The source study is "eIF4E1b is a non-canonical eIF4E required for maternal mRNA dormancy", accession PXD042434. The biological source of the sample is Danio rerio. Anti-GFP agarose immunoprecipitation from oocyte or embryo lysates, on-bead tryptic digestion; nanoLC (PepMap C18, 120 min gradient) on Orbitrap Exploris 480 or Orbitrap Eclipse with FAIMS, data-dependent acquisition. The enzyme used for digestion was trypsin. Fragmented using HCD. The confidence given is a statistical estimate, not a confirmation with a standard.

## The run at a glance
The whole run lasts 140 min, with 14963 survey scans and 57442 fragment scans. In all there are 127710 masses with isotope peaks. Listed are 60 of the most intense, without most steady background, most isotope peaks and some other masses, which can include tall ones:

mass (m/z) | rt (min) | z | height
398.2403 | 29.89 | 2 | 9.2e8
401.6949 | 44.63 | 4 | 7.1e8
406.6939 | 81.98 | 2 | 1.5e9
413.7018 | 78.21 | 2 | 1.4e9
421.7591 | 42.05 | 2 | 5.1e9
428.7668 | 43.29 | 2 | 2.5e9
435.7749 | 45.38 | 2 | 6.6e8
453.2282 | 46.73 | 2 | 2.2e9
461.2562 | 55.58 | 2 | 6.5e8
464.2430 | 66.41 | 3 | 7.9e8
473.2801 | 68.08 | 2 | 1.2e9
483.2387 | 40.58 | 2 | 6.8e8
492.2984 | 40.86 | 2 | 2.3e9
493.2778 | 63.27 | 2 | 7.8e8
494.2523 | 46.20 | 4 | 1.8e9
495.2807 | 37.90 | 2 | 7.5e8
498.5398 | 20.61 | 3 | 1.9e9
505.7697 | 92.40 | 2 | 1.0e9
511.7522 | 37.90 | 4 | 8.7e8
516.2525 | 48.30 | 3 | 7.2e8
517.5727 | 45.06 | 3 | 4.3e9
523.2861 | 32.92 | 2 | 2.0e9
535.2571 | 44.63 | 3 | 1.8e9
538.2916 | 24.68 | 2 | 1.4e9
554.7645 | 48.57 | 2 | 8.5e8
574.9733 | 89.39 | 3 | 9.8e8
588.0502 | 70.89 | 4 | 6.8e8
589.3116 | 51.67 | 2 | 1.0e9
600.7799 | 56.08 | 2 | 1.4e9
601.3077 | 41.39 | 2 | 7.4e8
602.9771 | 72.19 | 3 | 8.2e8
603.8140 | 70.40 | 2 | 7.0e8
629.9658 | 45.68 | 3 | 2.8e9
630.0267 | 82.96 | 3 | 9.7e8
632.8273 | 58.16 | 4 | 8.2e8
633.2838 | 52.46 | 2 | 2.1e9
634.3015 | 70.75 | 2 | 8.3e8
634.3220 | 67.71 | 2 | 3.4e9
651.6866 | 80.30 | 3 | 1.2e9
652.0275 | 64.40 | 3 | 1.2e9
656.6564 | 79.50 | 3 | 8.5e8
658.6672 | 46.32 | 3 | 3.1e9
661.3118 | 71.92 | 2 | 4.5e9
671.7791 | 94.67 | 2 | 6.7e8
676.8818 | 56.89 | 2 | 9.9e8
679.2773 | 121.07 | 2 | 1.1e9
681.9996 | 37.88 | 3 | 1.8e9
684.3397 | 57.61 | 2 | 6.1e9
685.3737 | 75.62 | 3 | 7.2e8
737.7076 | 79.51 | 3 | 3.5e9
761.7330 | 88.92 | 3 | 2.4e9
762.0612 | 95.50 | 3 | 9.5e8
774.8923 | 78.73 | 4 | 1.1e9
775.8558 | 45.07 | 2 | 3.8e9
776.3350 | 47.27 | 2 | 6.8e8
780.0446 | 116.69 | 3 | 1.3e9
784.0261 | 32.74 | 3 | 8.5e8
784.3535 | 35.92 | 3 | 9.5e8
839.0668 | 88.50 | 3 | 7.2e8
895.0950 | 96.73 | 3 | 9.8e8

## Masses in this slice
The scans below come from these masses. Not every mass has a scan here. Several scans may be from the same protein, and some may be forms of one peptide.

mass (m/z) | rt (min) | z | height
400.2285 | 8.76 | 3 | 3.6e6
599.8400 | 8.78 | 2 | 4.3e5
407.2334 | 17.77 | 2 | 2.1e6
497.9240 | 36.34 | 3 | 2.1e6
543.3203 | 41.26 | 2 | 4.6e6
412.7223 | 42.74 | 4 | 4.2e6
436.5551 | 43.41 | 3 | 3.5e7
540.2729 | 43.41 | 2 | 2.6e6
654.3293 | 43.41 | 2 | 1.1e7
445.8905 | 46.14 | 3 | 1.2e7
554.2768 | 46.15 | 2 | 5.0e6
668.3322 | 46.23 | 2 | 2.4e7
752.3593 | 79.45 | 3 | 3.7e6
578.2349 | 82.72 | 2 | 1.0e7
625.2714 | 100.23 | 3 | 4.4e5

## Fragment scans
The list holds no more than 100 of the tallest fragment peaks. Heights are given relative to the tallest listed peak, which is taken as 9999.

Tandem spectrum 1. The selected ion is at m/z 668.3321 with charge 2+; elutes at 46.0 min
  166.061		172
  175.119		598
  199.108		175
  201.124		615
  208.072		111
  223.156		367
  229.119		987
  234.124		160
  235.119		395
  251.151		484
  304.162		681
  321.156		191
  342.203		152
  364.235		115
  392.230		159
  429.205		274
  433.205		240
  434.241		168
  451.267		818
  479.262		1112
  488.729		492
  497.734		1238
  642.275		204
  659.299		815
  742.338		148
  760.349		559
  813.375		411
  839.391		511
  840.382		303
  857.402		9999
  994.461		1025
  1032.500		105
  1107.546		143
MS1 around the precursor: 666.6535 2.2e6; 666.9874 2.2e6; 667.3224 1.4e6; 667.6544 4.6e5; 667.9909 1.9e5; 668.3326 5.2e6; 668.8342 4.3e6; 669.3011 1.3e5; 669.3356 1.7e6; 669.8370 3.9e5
Ion assignments: 175.119 (y1), 304.162 (y2), 433.205 (y3), 659.299 (y5), 760.349 (y6), 857.402 (y7), 429.205 (y7^2+), 994.461 (y8), 497.734 (y8^2+), 1107.546 (y9), 229.119 (b2), 342.203 (b3), 479.262 (b4), 1032.500 (b9), 642.275 (y5-NH3), 742.338 (y6-H2O), 839.391 (y7-H2O), 840.382 (y7-NH3), 488.729 (y8-H2O^2+), 201.124 (a2), 451.267 (a4), 199.108 (int. PT), 223.156 (int. LH-CO), 235.119 (int. HP), 251.151 (int. LH), 364.235 (int. LLH)
Peptide matches:
1) DLLHPTPEEER | very strong, 99%

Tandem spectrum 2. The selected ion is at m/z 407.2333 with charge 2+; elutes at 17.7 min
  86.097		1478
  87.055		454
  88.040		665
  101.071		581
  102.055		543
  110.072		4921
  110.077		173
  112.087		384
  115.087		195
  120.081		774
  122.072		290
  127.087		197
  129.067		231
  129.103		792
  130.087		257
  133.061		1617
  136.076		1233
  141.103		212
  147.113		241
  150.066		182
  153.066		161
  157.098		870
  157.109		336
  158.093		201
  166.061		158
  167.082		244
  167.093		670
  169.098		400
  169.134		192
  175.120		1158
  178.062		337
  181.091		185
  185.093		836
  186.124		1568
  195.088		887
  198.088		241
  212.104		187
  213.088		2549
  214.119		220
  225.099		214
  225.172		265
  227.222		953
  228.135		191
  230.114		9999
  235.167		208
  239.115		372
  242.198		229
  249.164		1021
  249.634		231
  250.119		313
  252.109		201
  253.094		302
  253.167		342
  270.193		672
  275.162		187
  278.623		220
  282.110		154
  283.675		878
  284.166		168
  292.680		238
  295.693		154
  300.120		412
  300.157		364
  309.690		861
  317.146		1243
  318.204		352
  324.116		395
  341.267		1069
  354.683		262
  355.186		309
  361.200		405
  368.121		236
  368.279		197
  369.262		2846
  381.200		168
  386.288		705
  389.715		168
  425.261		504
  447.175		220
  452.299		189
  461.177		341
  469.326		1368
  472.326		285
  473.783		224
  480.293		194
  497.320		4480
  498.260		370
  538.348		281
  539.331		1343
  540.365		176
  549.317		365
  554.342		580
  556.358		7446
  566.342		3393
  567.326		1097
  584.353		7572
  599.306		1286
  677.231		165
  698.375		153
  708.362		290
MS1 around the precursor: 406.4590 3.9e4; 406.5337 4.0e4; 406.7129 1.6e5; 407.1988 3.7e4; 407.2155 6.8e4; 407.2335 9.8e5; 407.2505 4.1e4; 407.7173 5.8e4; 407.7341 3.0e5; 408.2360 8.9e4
Ion assignments: 133.061 (y1), 230.114 (y2), 317.146 (y3), 270.193 (b2), 369.262 (b3), 497.320 (b4), 249.164 (b4^2+), 584.353 (b5), 292.680 (b5^2+), 212.104 (y2-H2O), 213.088 (y2-NH3), 300.120 (y3-NH3), 253.167 (b2-NH3), 480.293 (b4-NH3), 566.342 (b5-H2O), 567.326 (b5-NH3), 283.675 (b5-H2O^2+), 284.166 (b5-NH3^2+), 242.198 (a2), 341.267 (a3), 469.326 (a4), 556.358 (a5), 157.098 (int. SP-CO), 167.082 (int. SP-H2O), 185.093 (int. SP), 228.135 (int. VQ), 86.097 (L/I immonium), 87.055 (N immonium), 101.071 (Q immonium), 112.087 (R-NH3 immonium)
Peptide matches:
1) RLVQSPN | strong, 95%

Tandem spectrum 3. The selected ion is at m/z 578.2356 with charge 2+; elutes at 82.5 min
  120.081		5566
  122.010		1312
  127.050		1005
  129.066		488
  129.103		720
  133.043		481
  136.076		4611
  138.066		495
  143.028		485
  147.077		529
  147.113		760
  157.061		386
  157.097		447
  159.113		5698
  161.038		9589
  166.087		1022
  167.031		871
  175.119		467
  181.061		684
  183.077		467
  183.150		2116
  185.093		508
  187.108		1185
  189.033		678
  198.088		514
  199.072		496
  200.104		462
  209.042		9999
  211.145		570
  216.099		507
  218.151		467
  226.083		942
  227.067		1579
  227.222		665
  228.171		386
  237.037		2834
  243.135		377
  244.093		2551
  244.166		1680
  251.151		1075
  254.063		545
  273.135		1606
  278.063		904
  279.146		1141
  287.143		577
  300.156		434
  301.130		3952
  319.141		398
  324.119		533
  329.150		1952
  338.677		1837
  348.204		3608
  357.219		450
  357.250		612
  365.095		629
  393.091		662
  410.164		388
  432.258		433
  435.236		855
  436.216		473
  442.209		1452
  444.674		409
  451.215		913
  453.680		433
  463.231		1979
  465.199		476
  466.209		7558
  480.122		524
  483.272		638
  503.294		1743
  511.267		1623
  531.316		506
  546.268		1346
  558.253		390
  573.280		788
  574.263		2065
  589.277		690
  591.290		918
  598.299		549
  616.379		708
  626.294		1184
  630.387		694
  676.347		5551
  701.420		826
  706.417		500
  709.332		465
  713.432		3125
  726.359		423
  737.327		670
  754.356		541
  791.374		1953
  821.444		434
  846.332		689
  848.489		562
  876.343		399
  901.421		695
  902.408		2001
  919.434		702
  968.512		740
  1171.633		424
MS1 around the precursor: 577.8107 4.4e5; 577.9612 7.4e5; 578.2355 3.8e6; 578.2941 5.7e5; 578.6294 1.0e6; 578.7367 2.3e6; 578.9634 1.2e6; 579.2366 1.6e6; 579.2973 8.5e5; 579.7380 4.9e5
Ion assignments: 166.087 (y1), 329.150 (y2), 466.209 (y3), 676.347 (y5), 338.677 (y5^2+), 791.374 (y6), 919.434 (y7), 237.037 (b2), 365.095 (b3), 480.122 (b4), 901.421 (y7-H2O), 902.408 (y7-NH3), 451.215 (y7-H2O^2+), 209.042 (a2), 348.204 (int. PIH), 393.091 (int. C[+45.9877]QD), 463.231 (int. DPIH), 511.267 (int. PIHY), 120.081 (F immonium), 136.076 (Y immonium)
Peptide matches:
1) SC[+45.9877]QDPIHYF | strong, 90%

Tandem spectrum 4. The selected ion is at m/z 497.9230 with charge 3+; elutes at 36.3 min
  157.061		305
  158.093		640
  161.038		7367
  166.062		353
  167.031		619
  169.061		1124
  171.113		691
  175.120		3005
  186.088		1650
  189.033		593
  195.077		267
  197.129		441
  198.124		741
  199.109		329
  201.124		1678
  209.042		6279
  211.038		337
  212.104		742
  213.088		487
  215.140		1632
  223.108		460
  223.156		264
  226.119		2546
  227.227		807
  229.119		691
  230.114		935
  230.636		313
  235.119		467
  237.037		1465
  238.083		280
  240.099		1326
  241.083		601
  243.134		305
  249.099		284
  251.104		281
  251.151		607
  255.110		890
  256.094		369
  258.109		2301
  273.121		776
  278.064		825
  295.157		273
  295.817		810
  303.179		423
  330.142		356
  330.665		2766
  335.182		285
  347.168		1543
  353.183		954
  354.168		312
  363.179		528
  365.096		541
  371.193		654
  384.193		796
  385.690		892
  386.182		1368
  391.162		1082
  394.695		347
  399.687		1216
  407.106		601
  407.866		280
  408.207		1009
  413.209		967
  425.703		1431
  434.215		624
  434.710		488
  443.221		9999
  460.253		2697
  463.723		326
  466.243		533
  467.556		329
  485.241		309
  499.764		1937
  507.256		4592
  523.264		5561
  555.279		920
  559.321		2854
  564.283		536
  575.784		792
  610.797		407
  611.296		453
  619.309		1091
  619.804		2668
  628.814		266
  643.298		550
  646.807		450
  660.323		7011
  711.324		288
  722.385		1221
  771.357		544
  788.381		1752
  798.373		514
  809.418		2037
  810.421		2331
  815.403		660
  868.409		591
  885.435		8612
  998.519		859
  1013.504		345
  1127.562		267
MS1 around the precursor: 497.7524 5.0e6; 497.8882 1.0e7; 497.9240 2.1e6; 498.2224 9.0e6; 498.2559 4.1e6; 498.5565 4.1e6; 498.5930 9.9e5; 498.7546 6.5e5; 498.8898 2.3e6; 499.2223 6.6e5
Relative to scan 1, this peptide measures about 156.10 Da heavier. Recurring here: that scan's b2 and y1. Moved by the same mass, divided by the ion's charge: that scan's y5 to 815.403 (y6 here), y7 to 1013.504 (y8 here), y7^2+ to 507.256 (y8^2+ here), y8^2+ to 575.784 (y9^2+ here).
Ion assignments: 175.120 (y1), 230.636 (y3^2+), 295.157 (y4^2+), 815.403 (y6), 408.207 (y6^2+), 1013.504 (y8), 507.256 (y8^2+), 575.784 (y9^2+), 384.193 (y9^3+), 229.119 (b2), 158.093 (y1-NH3), 798.373 (y6-NH3), 201.124 (a2)
Peptide matches:
1) DLLHPTPEEERR | moderate, 75%

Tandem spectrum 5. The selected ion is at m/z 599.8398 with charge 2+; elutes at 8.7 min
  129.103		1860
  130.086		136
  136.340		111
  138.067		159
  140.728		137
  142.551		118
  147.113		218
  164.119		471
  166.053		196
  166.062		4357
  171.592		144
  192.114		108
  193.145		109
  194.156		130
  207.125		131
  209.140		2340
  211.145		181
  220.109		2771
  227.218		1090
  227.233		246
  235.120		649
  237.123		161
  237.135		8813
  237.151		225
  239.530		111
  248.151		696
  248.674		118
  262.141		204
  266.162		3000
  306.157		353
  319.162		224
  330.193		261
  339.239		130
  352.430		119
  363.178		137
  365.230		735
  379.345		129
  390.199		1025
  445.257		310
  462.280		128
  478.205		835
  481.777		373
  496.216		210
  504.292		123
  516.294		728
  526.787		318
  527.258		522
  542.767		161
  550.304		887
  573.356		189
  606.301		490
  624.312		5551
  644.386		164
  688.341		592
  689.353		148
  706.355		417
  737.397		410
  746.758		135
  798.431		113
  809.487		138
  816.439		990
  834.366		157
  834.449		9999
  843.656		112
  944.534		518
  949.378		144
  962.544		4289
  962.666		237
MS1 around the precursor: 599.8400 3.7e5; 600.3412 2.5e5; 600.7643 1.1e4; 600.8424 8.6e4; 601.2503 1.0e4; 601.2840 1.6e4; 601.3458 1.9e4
Ion assignments: 147.113 (y1), 262.141 (y2), 319.162 (y3), 390.199 (y4), 527.258 (y5), 624.312 (y6), 737.397 (y7), 834.449 (y8), 962.544 (y9), 481.777 (y9^2+), 550.304 (y10^2+), 237.135 (b2), 365.230 (b3), 462.280 (b4), 809.487 (b7), 526.787 (b10^2+), 129.103 (y1-H2O), 130.086 (y1-NH3), 606.301 (y6-H2O), 816.439 (y8-H2O), 944.534 (y9-H2O), 445.257 (b4-NH3), 209.140 (a2), 207.125 (int. PH-CO), 211.145 (int. PL), 235.120 (int. PH), 266.162 (int. HK), 306.157 (int. PHA), 339.239 (int. KPL), 363.178 (int. PHAG), 478.205 (int. PHAGD), 516.294 (int. PLPHA)
Peptide matches:
1) VHKPLPHAGDK | very strong, 99%

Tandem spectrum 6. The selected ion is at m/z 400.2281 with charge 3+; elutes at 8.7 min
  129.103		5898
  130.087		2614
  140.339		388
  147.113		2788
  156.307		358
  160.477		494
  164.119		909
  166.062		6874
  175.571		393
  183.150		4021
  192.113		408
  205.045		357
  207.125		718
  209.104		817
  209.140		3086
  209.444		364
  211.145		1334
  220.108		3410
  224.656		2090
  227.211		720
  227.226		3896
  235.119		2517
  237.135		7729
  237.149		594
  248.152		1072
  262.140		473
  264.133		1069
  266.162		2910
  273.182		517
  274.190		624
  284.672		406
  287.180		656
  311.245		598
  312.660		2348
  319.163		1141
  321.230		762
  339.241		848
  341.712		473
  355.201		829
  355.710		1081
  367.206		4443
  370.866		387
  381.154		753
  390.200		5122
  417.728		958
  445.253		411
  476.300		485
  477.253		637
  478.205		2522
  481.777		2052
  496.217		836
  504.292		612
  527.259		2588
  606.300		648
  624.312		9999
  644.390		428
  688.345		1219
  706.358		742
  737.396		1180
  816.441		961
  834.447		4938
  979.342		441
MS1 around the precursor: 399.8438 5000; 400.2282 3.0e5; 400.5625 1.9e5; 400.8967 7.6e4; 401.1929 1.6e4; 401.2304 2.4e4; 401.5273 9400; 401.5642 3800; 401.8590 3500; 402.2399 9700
Same neutral mass as scan 5, in a different charge state and at about the same time. Shared peaks include that scan's y2, y3, y4, y5, y6, y7, y8 and y9^2+.
Ion assignments: 147.113 (y1), 262.140 (y2), 319.163 (y3), 390.200 (y4), 527.259 (y5), 264.133 (y5^2+), 624.312 (y6), 312.660 (y6^2+), 737.396 (y7), 834.447 (y8), 417.728 (y8^2+), 481.777 (y9^2+), 367.206 (y10^3+), 237.135 (b2), 129.103 (y1-H2O), 130.087 (y1-NH3), 606.300 (y6-H2O), 816.441 (y8-H2O), 445.253 (b4-NH3), 209.140 (a2), 183.150 (int. PL-CO), 207.125 (int. PH-CO), 209.104 (int. HA), 211.145 (int. PL), 235.119 (int. PH), 266.162 (int. HK), 339.241 (int. KPL), 381.154 (int. HAGD), 476.300 (int. HKPL), 478.205 (int. PHAGD)
Peptide matches:
1) VHKPLPHAGDK | very strong, 99%

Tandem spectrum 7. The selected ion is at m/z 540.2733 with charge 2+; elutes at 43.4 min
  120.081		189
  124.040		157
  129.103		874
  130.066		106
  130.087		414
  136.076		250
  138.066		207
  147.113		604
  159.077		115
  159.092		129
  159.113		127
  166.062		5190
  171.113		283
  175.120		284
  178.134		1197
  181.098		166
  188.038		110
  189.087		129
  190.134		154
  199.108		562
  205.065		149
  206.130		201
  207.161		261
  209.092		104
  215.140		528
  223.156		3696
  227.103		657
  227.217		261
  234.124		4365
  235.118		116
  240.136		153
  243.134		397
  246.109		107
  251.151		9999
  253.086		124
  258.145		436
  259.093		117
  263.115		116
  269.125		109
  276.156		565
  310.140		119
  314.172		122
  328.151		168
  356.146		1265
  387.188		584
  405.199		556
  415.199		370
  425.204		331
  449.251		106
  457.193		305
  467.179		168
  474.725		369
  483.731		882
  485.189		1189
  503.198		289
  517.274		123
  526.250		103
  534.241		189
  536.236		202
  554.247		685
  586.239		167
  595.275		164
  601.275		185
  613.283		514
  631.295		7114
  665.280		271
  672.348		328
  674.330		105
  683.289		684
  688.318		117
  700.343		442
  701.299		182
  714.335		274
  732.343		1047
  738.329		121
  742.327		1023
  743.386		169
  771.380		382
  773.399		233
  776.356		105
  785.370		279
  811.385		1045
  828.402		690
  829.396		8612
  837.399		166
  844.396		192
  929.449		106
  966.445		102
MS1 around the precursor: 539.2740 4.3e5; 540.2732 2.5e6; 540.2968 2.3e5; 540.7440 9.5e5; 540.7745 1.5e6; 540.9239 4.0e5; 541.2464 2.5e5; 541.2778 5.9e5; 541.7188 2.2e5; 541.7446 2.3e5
Ion assignments: 147.113 (y1), 276.156 (y2), 405.199 (y3), 534.241 (y4), 631.295 (y5), 732.343 (y6), 829.396 (y7), 415.199 (y7^2+), 483.731 (y8^2+), 251.151 (b2), 449.251 (b4), 129.103 (y1-H2O), 130.087 (y1-NH3), 258.145 (y2-H2O), 387.188 (y3-H2O), 613.283 (y5-H2O), 714.335 (y6-H2O), 811.385 (y7-H2O), 474.725 (y8-H2O^2+), 223.156 (a2), 171.113 (int. PT-CO), 181.098 (int. PT-H2O), 199.108 (int. PT), 209.092 (int. PE-H2O), 227.103 (int. PE), 235.118 (int. HP), 259.093 (int. EE), 310.140 (int. TPE-H2O), 328.151 (int. TPE), 356.146 (int. PEE), 425.204 (int. PTPE), 457.193 (int. TPEE), 485.189 (int. PEEE), 554.247 (int. PTPEE), 683.289 (int. PTPEEE)
Peptide matches:
1) LHPTPEEEK | very strong, 99%

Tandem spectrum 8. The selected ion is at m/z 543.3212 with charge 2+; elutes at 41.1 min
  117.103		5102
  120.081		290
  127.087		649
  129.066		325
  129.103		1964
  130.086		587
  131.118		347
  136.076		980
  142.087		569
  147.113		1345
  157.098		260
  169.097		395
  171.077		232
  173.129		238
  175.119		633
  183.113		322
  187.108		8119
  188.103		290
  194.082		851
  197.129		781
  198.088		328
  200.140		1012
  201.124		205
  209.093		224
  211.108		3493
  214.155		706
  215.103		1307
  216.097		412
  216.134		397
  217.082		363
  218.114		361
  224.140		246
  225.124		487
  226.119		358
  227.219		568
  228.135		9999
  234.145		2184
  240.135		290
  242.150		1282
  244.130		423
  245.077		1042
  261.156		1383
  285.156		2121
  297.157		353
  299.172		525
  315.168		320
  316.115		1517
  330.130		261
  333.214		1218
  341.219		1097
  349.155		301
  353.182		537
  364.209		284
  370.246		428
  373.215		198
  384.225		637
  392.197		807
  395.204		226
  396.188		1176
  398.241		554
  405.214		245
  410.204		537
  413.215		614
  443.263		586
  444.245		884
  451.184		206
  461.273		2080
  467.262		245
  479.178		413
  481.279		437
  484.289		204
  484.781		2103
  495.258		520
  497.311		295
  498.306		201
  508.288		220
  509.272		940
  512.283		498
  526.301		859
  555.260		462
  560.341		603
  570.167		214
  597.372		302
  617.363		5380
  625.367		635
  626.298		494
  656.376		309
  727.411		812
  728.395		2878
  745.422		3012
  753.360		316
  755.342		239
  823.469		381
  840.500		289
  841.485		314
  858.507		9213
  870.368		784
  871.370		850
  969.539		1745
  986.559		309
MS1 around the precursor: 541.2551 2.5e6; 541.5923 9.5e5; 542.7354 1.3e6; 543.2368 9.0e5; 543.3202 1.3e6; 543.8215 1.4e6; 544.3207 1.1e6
Ion assignments: 147.113 (y1), 234.145 (y2), 333.214 (y3), 461.273 (y4), 560.341 (y5), 617.363 (y6), 745.422 (y7), 373.215 (y7^2+), 858.507 (y8), 986.559 (y9), 228.135 (b2), 341.219 (b3), 526.301 (b5), 625.367 (b6), 129.103 (y1-H2O), 130.086 (y1-NH3), 216.134 (y2-H2O), 443.263 (y4-H2O), 444.245 (y4-NH3), 727.411 (y7-H2O), 728.395 (y7-NH3), 364.209 (y7-H2O^2+), 840.500 (y8-H2O), 841.485 (y8-NH3), 969.539 (y9-NH3), 484.781 (y9-H2O^2+), 211.108 (b2-NH3), 508.288 (b5-H2O), 509.272 (b5-NH3), 200.140 (a2), 498.306 (a5), 597.372 (a6), 157.098 (int. GV), 169.097 (int. VS-H2O), 187.108 (int. VS), 214.155 (int. QL-CO), 242.150 (int. QL), 285.156 (int. QGV), 297.157 (int. QVS-H2O), 299.172 (int. LQG), 315.168 (int. QVS), 384.225 (int. GVQV), 398.241 (int. LQGV), 413.215 (int. QGVQ)
Peptide matches:
1) VQLQGVQVSK | very strong, 99%
Probably mixed in: DVDEAYMNK/2 at m/z 542.74, with 215.103 (b2), 261.156 (y2), 330.130 (b3), 392.197 (y3), 555.260 (y4), 626.298 (y5), 755.342 (y6), 870.368 (y7)

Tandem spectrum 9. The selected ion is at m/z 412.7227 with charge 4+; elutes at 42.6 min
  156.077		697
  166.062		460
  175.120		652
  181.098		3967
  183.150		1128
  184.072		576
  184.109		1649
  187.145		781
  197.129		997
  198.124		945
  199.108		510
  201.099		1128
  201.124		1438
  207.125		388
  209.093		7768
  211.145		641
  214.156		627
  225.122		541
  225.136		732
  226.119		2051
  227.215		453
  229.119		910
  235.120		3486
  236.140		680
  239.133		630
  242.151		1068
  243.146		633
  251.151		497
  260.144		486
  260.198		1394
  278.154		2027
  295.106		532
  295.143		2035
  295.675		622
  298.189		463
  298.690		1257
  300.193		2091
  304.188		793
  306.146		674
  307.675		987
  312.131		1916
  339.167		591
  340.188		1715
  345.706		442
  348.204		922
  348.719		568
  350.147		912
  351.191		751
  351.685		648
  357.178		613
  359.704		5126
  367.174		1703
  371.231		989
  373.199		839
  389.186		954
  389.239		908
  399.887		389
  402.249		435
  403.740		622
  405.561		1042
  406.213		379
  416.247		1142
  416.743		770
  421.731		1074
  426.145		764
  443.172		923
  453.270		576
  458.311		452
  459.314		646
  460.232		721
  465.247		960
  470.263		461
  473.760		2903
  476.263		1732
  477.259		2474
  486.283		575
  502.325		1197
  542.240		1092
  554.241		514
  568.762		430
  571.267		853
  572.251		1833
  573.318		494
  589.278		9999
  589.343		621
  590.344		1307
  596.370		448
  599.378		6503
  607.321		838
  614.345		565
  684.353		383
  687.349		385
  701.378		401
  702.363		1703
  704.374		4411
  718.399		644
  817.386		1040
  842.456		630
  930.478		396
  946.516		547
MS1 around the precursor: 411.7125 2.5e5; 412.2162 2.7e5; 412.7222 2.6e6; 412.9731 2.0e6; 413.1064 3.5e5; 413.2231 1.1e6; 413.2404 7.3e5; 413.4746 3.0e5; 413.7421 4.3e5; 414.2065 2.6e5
Ion assignments: -
Peptide matches: no confident match

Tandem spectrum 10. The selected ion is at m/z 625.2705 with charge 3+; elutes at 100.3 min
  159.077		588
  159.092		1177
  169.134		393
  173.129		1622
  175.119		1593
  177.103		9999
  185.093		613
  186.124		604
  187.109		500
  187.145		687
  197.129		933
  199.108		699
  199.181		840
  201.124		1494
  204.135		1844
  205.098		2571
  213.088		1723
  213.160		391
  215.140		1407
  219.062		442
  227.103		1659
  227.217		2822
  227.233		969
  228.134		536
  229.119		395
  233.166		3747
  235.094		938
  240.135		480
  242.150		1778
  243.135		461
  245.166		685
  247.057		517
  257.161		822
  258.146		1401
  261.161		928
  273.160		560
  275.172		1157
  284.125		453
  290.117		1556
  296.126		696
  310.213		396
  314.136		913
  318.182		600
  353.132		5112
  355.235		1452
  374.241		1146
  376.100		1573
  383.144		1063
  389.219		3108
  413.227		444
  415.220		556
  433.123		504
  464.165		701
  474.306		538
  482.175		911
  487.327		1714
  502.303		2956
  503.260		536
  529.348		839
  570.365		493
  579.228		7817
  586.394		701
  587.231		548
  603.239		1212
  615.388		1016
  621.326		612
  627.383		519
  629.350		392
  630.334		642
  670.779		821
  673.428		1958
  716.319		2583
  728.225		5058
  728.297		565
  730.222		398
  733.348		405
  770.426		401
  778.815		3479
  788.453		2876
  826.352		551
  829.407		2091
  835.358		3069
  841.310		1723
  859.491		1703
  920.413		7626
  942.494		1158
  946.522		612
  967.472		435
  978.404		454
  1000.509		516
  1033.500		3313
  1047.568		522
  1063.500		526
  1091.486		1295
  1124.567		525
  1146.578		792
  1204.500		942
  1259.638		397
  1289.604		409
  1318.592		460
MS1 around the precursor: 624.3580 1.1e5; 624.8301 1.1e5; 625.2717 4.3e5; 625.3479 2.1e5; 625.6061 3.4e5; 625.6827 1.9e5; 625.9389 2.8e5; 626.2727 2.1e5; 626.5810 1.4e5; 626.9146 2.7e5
Ion assignments: 204.135 (y2), 353.132 (y3), 482.175 (y4), 579.228 (y5), 290.117 (y5^2+), 728.225 (y6), 841.310 (y7), 670.779 (y11^2+), 728.297 (y12^2+), 778.815 (y13^2+), 835.358 (y14^2+), 205.098 (b2), 318.182 (b3), 920.413 (b8), 1033.500 (b9), 1146.578 (b10), 186.124 (y2-H2O), 187.109 (y2-NH3), 464.165 (y4-H2O), 826.352 (y14-H2O^2+), 177.103 (a2), 187.145 (int. LT-CO), 197.129 (int. LT-H2O), 199.108 (int. PE-CO), 201.124 (int. DI-CO), 215.140 (int. LT), 219.062 (int. C[+45.9877]P-CO), 227.103 (int. PE), 229.119 (int. DI), 247.057 (int. C[+45.9877]P), 376.100 (int. C[+45.9877]PE), 433.123 (int. PEC[+45.9877]G)
Peptide matches:
1) GFLTDRDDILC[+45.9877]PEC[+45.9877]GK | strong, 90%
Probably mixed in: FIQLLPDTSADSVLVQK/3 at m/z 625.35, with 261.161 (b2), 275.172 (y2), 374.241 (y3), 389.219 (b3), 487.327 (y4), 502.303 (b4), 586.394 (y5), 615.388 (b5), 673.428 (y6), 788.453 (y7), 859.491 (y8), 946.522 (y9), 1047.568 (y10)

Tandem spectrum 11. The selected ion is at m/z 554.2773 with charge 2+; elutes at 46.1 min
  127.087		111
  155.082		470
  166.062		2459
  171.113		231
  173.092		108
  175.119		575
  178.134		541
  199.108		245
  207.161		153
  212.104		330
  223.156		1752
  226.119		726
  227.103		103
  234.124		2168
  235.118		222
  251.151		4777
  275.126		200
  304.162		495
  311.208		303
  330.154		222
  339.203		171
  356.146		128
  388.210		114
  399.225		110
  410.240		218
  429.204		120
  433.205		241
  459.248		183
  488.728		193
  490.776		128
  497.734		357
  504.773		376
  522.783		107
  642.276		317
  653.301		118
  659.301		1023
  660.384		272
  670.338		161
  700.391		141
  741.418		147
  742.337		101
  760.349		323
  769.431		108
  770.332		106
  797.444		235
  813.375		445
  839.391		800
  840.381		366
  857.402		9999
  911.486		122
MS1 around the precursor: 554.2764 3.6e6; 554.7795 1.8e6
Against scan 1, the neutral mass is about 228.11 Da lighter. The peaks in common include scan 1's y1, y2, y3, y5, y6, y7, y7^2+ and y8^2+. Moved by the same mass: that scan's b4 to 251.151 (b2 here).
Ion assignments: 175.119 (y1), 304.162 (y2), 433.205 (y3), 659.301 (y5), 330.154 (y5^2+), 760.349 (y6), 857.402 (y7), 429.204 (y7^2+), 497.734 (y8^2+), 251.151 (b2), 642.276 (y5-NH3), 742.337 (y6-H2O), 839.391 (y7-H2O), 840.381 (y7-NH3), 488.728 (y8-H2O^2+), 223.156 (a2), 171.113 (int. PT-CO), 199.108 (int. PT), 227.103 (int. PE), 235.118 (int. HP), 356.146 (int. PEE)
Peptide matches:
1) LHPTPEEER | very strong, 99%

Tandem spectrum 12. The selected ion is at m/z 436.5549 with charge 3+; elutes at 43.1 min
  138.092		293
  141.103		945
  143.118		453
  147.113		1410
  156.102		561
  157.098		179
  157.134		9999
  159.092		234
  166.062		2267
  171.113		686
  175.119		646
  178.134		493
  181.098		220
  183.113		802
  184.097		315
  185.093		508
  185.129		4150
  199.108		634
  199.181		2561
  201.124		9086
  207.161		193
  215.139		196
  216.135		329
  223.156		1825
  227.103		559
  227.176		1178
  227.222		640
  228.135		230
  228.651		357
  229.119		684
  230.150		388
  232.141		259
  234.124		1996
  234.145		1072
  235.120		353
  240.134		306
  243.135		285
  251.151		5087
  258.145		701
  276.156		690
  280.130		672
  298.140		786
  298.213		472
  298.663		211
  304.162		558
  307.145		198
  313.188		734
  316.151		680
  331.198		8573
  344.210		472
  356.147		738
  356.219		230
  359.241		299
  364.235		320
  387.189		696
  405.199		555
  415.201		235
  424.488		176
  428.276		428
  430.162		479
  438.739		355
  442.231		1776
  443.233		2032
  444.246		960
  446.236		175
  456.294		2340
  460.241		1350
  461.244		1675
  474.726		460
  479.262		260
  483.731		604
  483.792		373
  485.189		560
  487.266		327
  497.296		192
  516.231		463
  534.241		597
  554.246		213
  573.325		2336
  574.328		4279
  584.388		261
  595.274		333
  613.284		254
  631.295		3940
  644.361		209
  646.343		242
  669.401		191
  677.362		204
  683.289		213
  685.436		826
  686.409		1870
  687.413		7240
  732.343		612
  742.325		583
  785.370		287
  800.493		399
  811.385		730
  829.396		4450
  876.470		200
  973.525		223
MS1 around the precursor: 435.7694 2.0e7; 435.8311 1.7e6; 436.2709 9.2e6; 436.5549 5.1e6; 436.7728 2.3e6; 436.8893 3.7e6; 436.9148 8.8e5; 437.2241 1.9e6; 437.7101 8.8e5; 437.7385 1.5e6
Compared with scan 7, the neutral mass is about 228.11 Da heavier. The two peak together, so the shorter may have broken off the longer in the ion source. Recurring here: that scan's y2, y3, y4, y5, y6, y7, y7^2+ and y8^2+. Moved by the same mass: scan 7's b2 to 479.262 (b4 here), b4 to 677.362 (b6 here).
Ion assignments: 147.113 (y1), 276.156 (y2), 405.199 (y3), 534.241 (y4), 631.295 (y5), 316.151 (y5^2+), 732.343 (y6), 829.396 (y7), 415.201 (y7^2+), 483.731 (y8^2+), 229.119 (b2), 479.262 (b4), 240.134 (b4^2+), 677.362 (b6), 258.145 (y2-H2O), 387.189 (y3-H2O), 516.231 (y4-H2O), 613.284 (y5-H2O), 307.145 (y5-H2O^2+), 811.385 (y7-H2O), 474.726 (y8-H2O^2+), 201.124 (a2), 356.147 (int. PEE), 364.235 (int. LLH), 485.189 (int. PEEE), 554.246 (int. PTPEE), 683.289 (int. PTPEEE)
Peptide matches:
1) DLLHPTPEEEK | very strong, 99%
Probably mixed in: ALIIEPSK/2 at m/z 435.77, with 185.129 (b2), 234.145 (y2), 298.213 (b3), 331.198 (y3), 460.241 (y4), 573.325 (y5), 686.409 (y6)

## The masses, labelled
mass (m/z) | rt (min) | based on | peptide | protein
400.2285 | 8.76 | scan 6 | VHKPLPHAGDK | cst14b.1
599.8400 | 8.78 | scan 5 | VHKPLPHAGDK | cst14b.1
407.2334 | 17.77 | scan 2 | RLVQSPN | rps27.1
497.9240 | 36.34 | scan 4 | DLLHPTPEEERR (uncertain) | rps27.1, if the peptide is right
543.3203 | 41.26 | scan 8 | VQLQGVQVSK | a variant or close relative of cst14b.1
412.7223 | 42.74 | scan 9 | unknown | -
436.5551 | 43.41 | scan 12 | DLLHPTPEEEK | a variant or close relative of rps27.1
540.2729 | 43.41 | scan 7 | LHPTPEEEK | a variant or close relative of rps27.1
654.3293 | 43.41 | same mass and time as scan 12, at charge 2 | DLLHPTPEEEK | a variant or close relative of rps27.1
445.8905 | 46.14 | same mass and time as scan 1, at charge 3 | DLLHPTPEEER | rps27.1
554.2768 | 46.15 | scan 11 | LHPTPEEER | rps27.1
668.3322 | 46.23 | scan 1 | DLLHPTPEEER | rps27.1
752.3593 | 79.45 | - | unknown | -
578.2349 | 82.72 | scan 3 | SC[+45.9877]QDPIHYF | cst14b.1
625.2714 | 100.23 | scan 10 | GFLTDRDDILC[+45.9877]PEC[+45.9877]GK | fhl2a

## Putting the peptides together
- Scans 1, 2, 7, 11 and 12: 5 peptides of 40S ribosomal protein S27 (rps27.1, Q4VBV2) or of its close relatives. Scan 4 may belong here too.
- Scans 3, 5, 6 and 8: 3 peptides of Cystatin-B (cst14b.1, A0A2R8QDV2) or of its close relatives.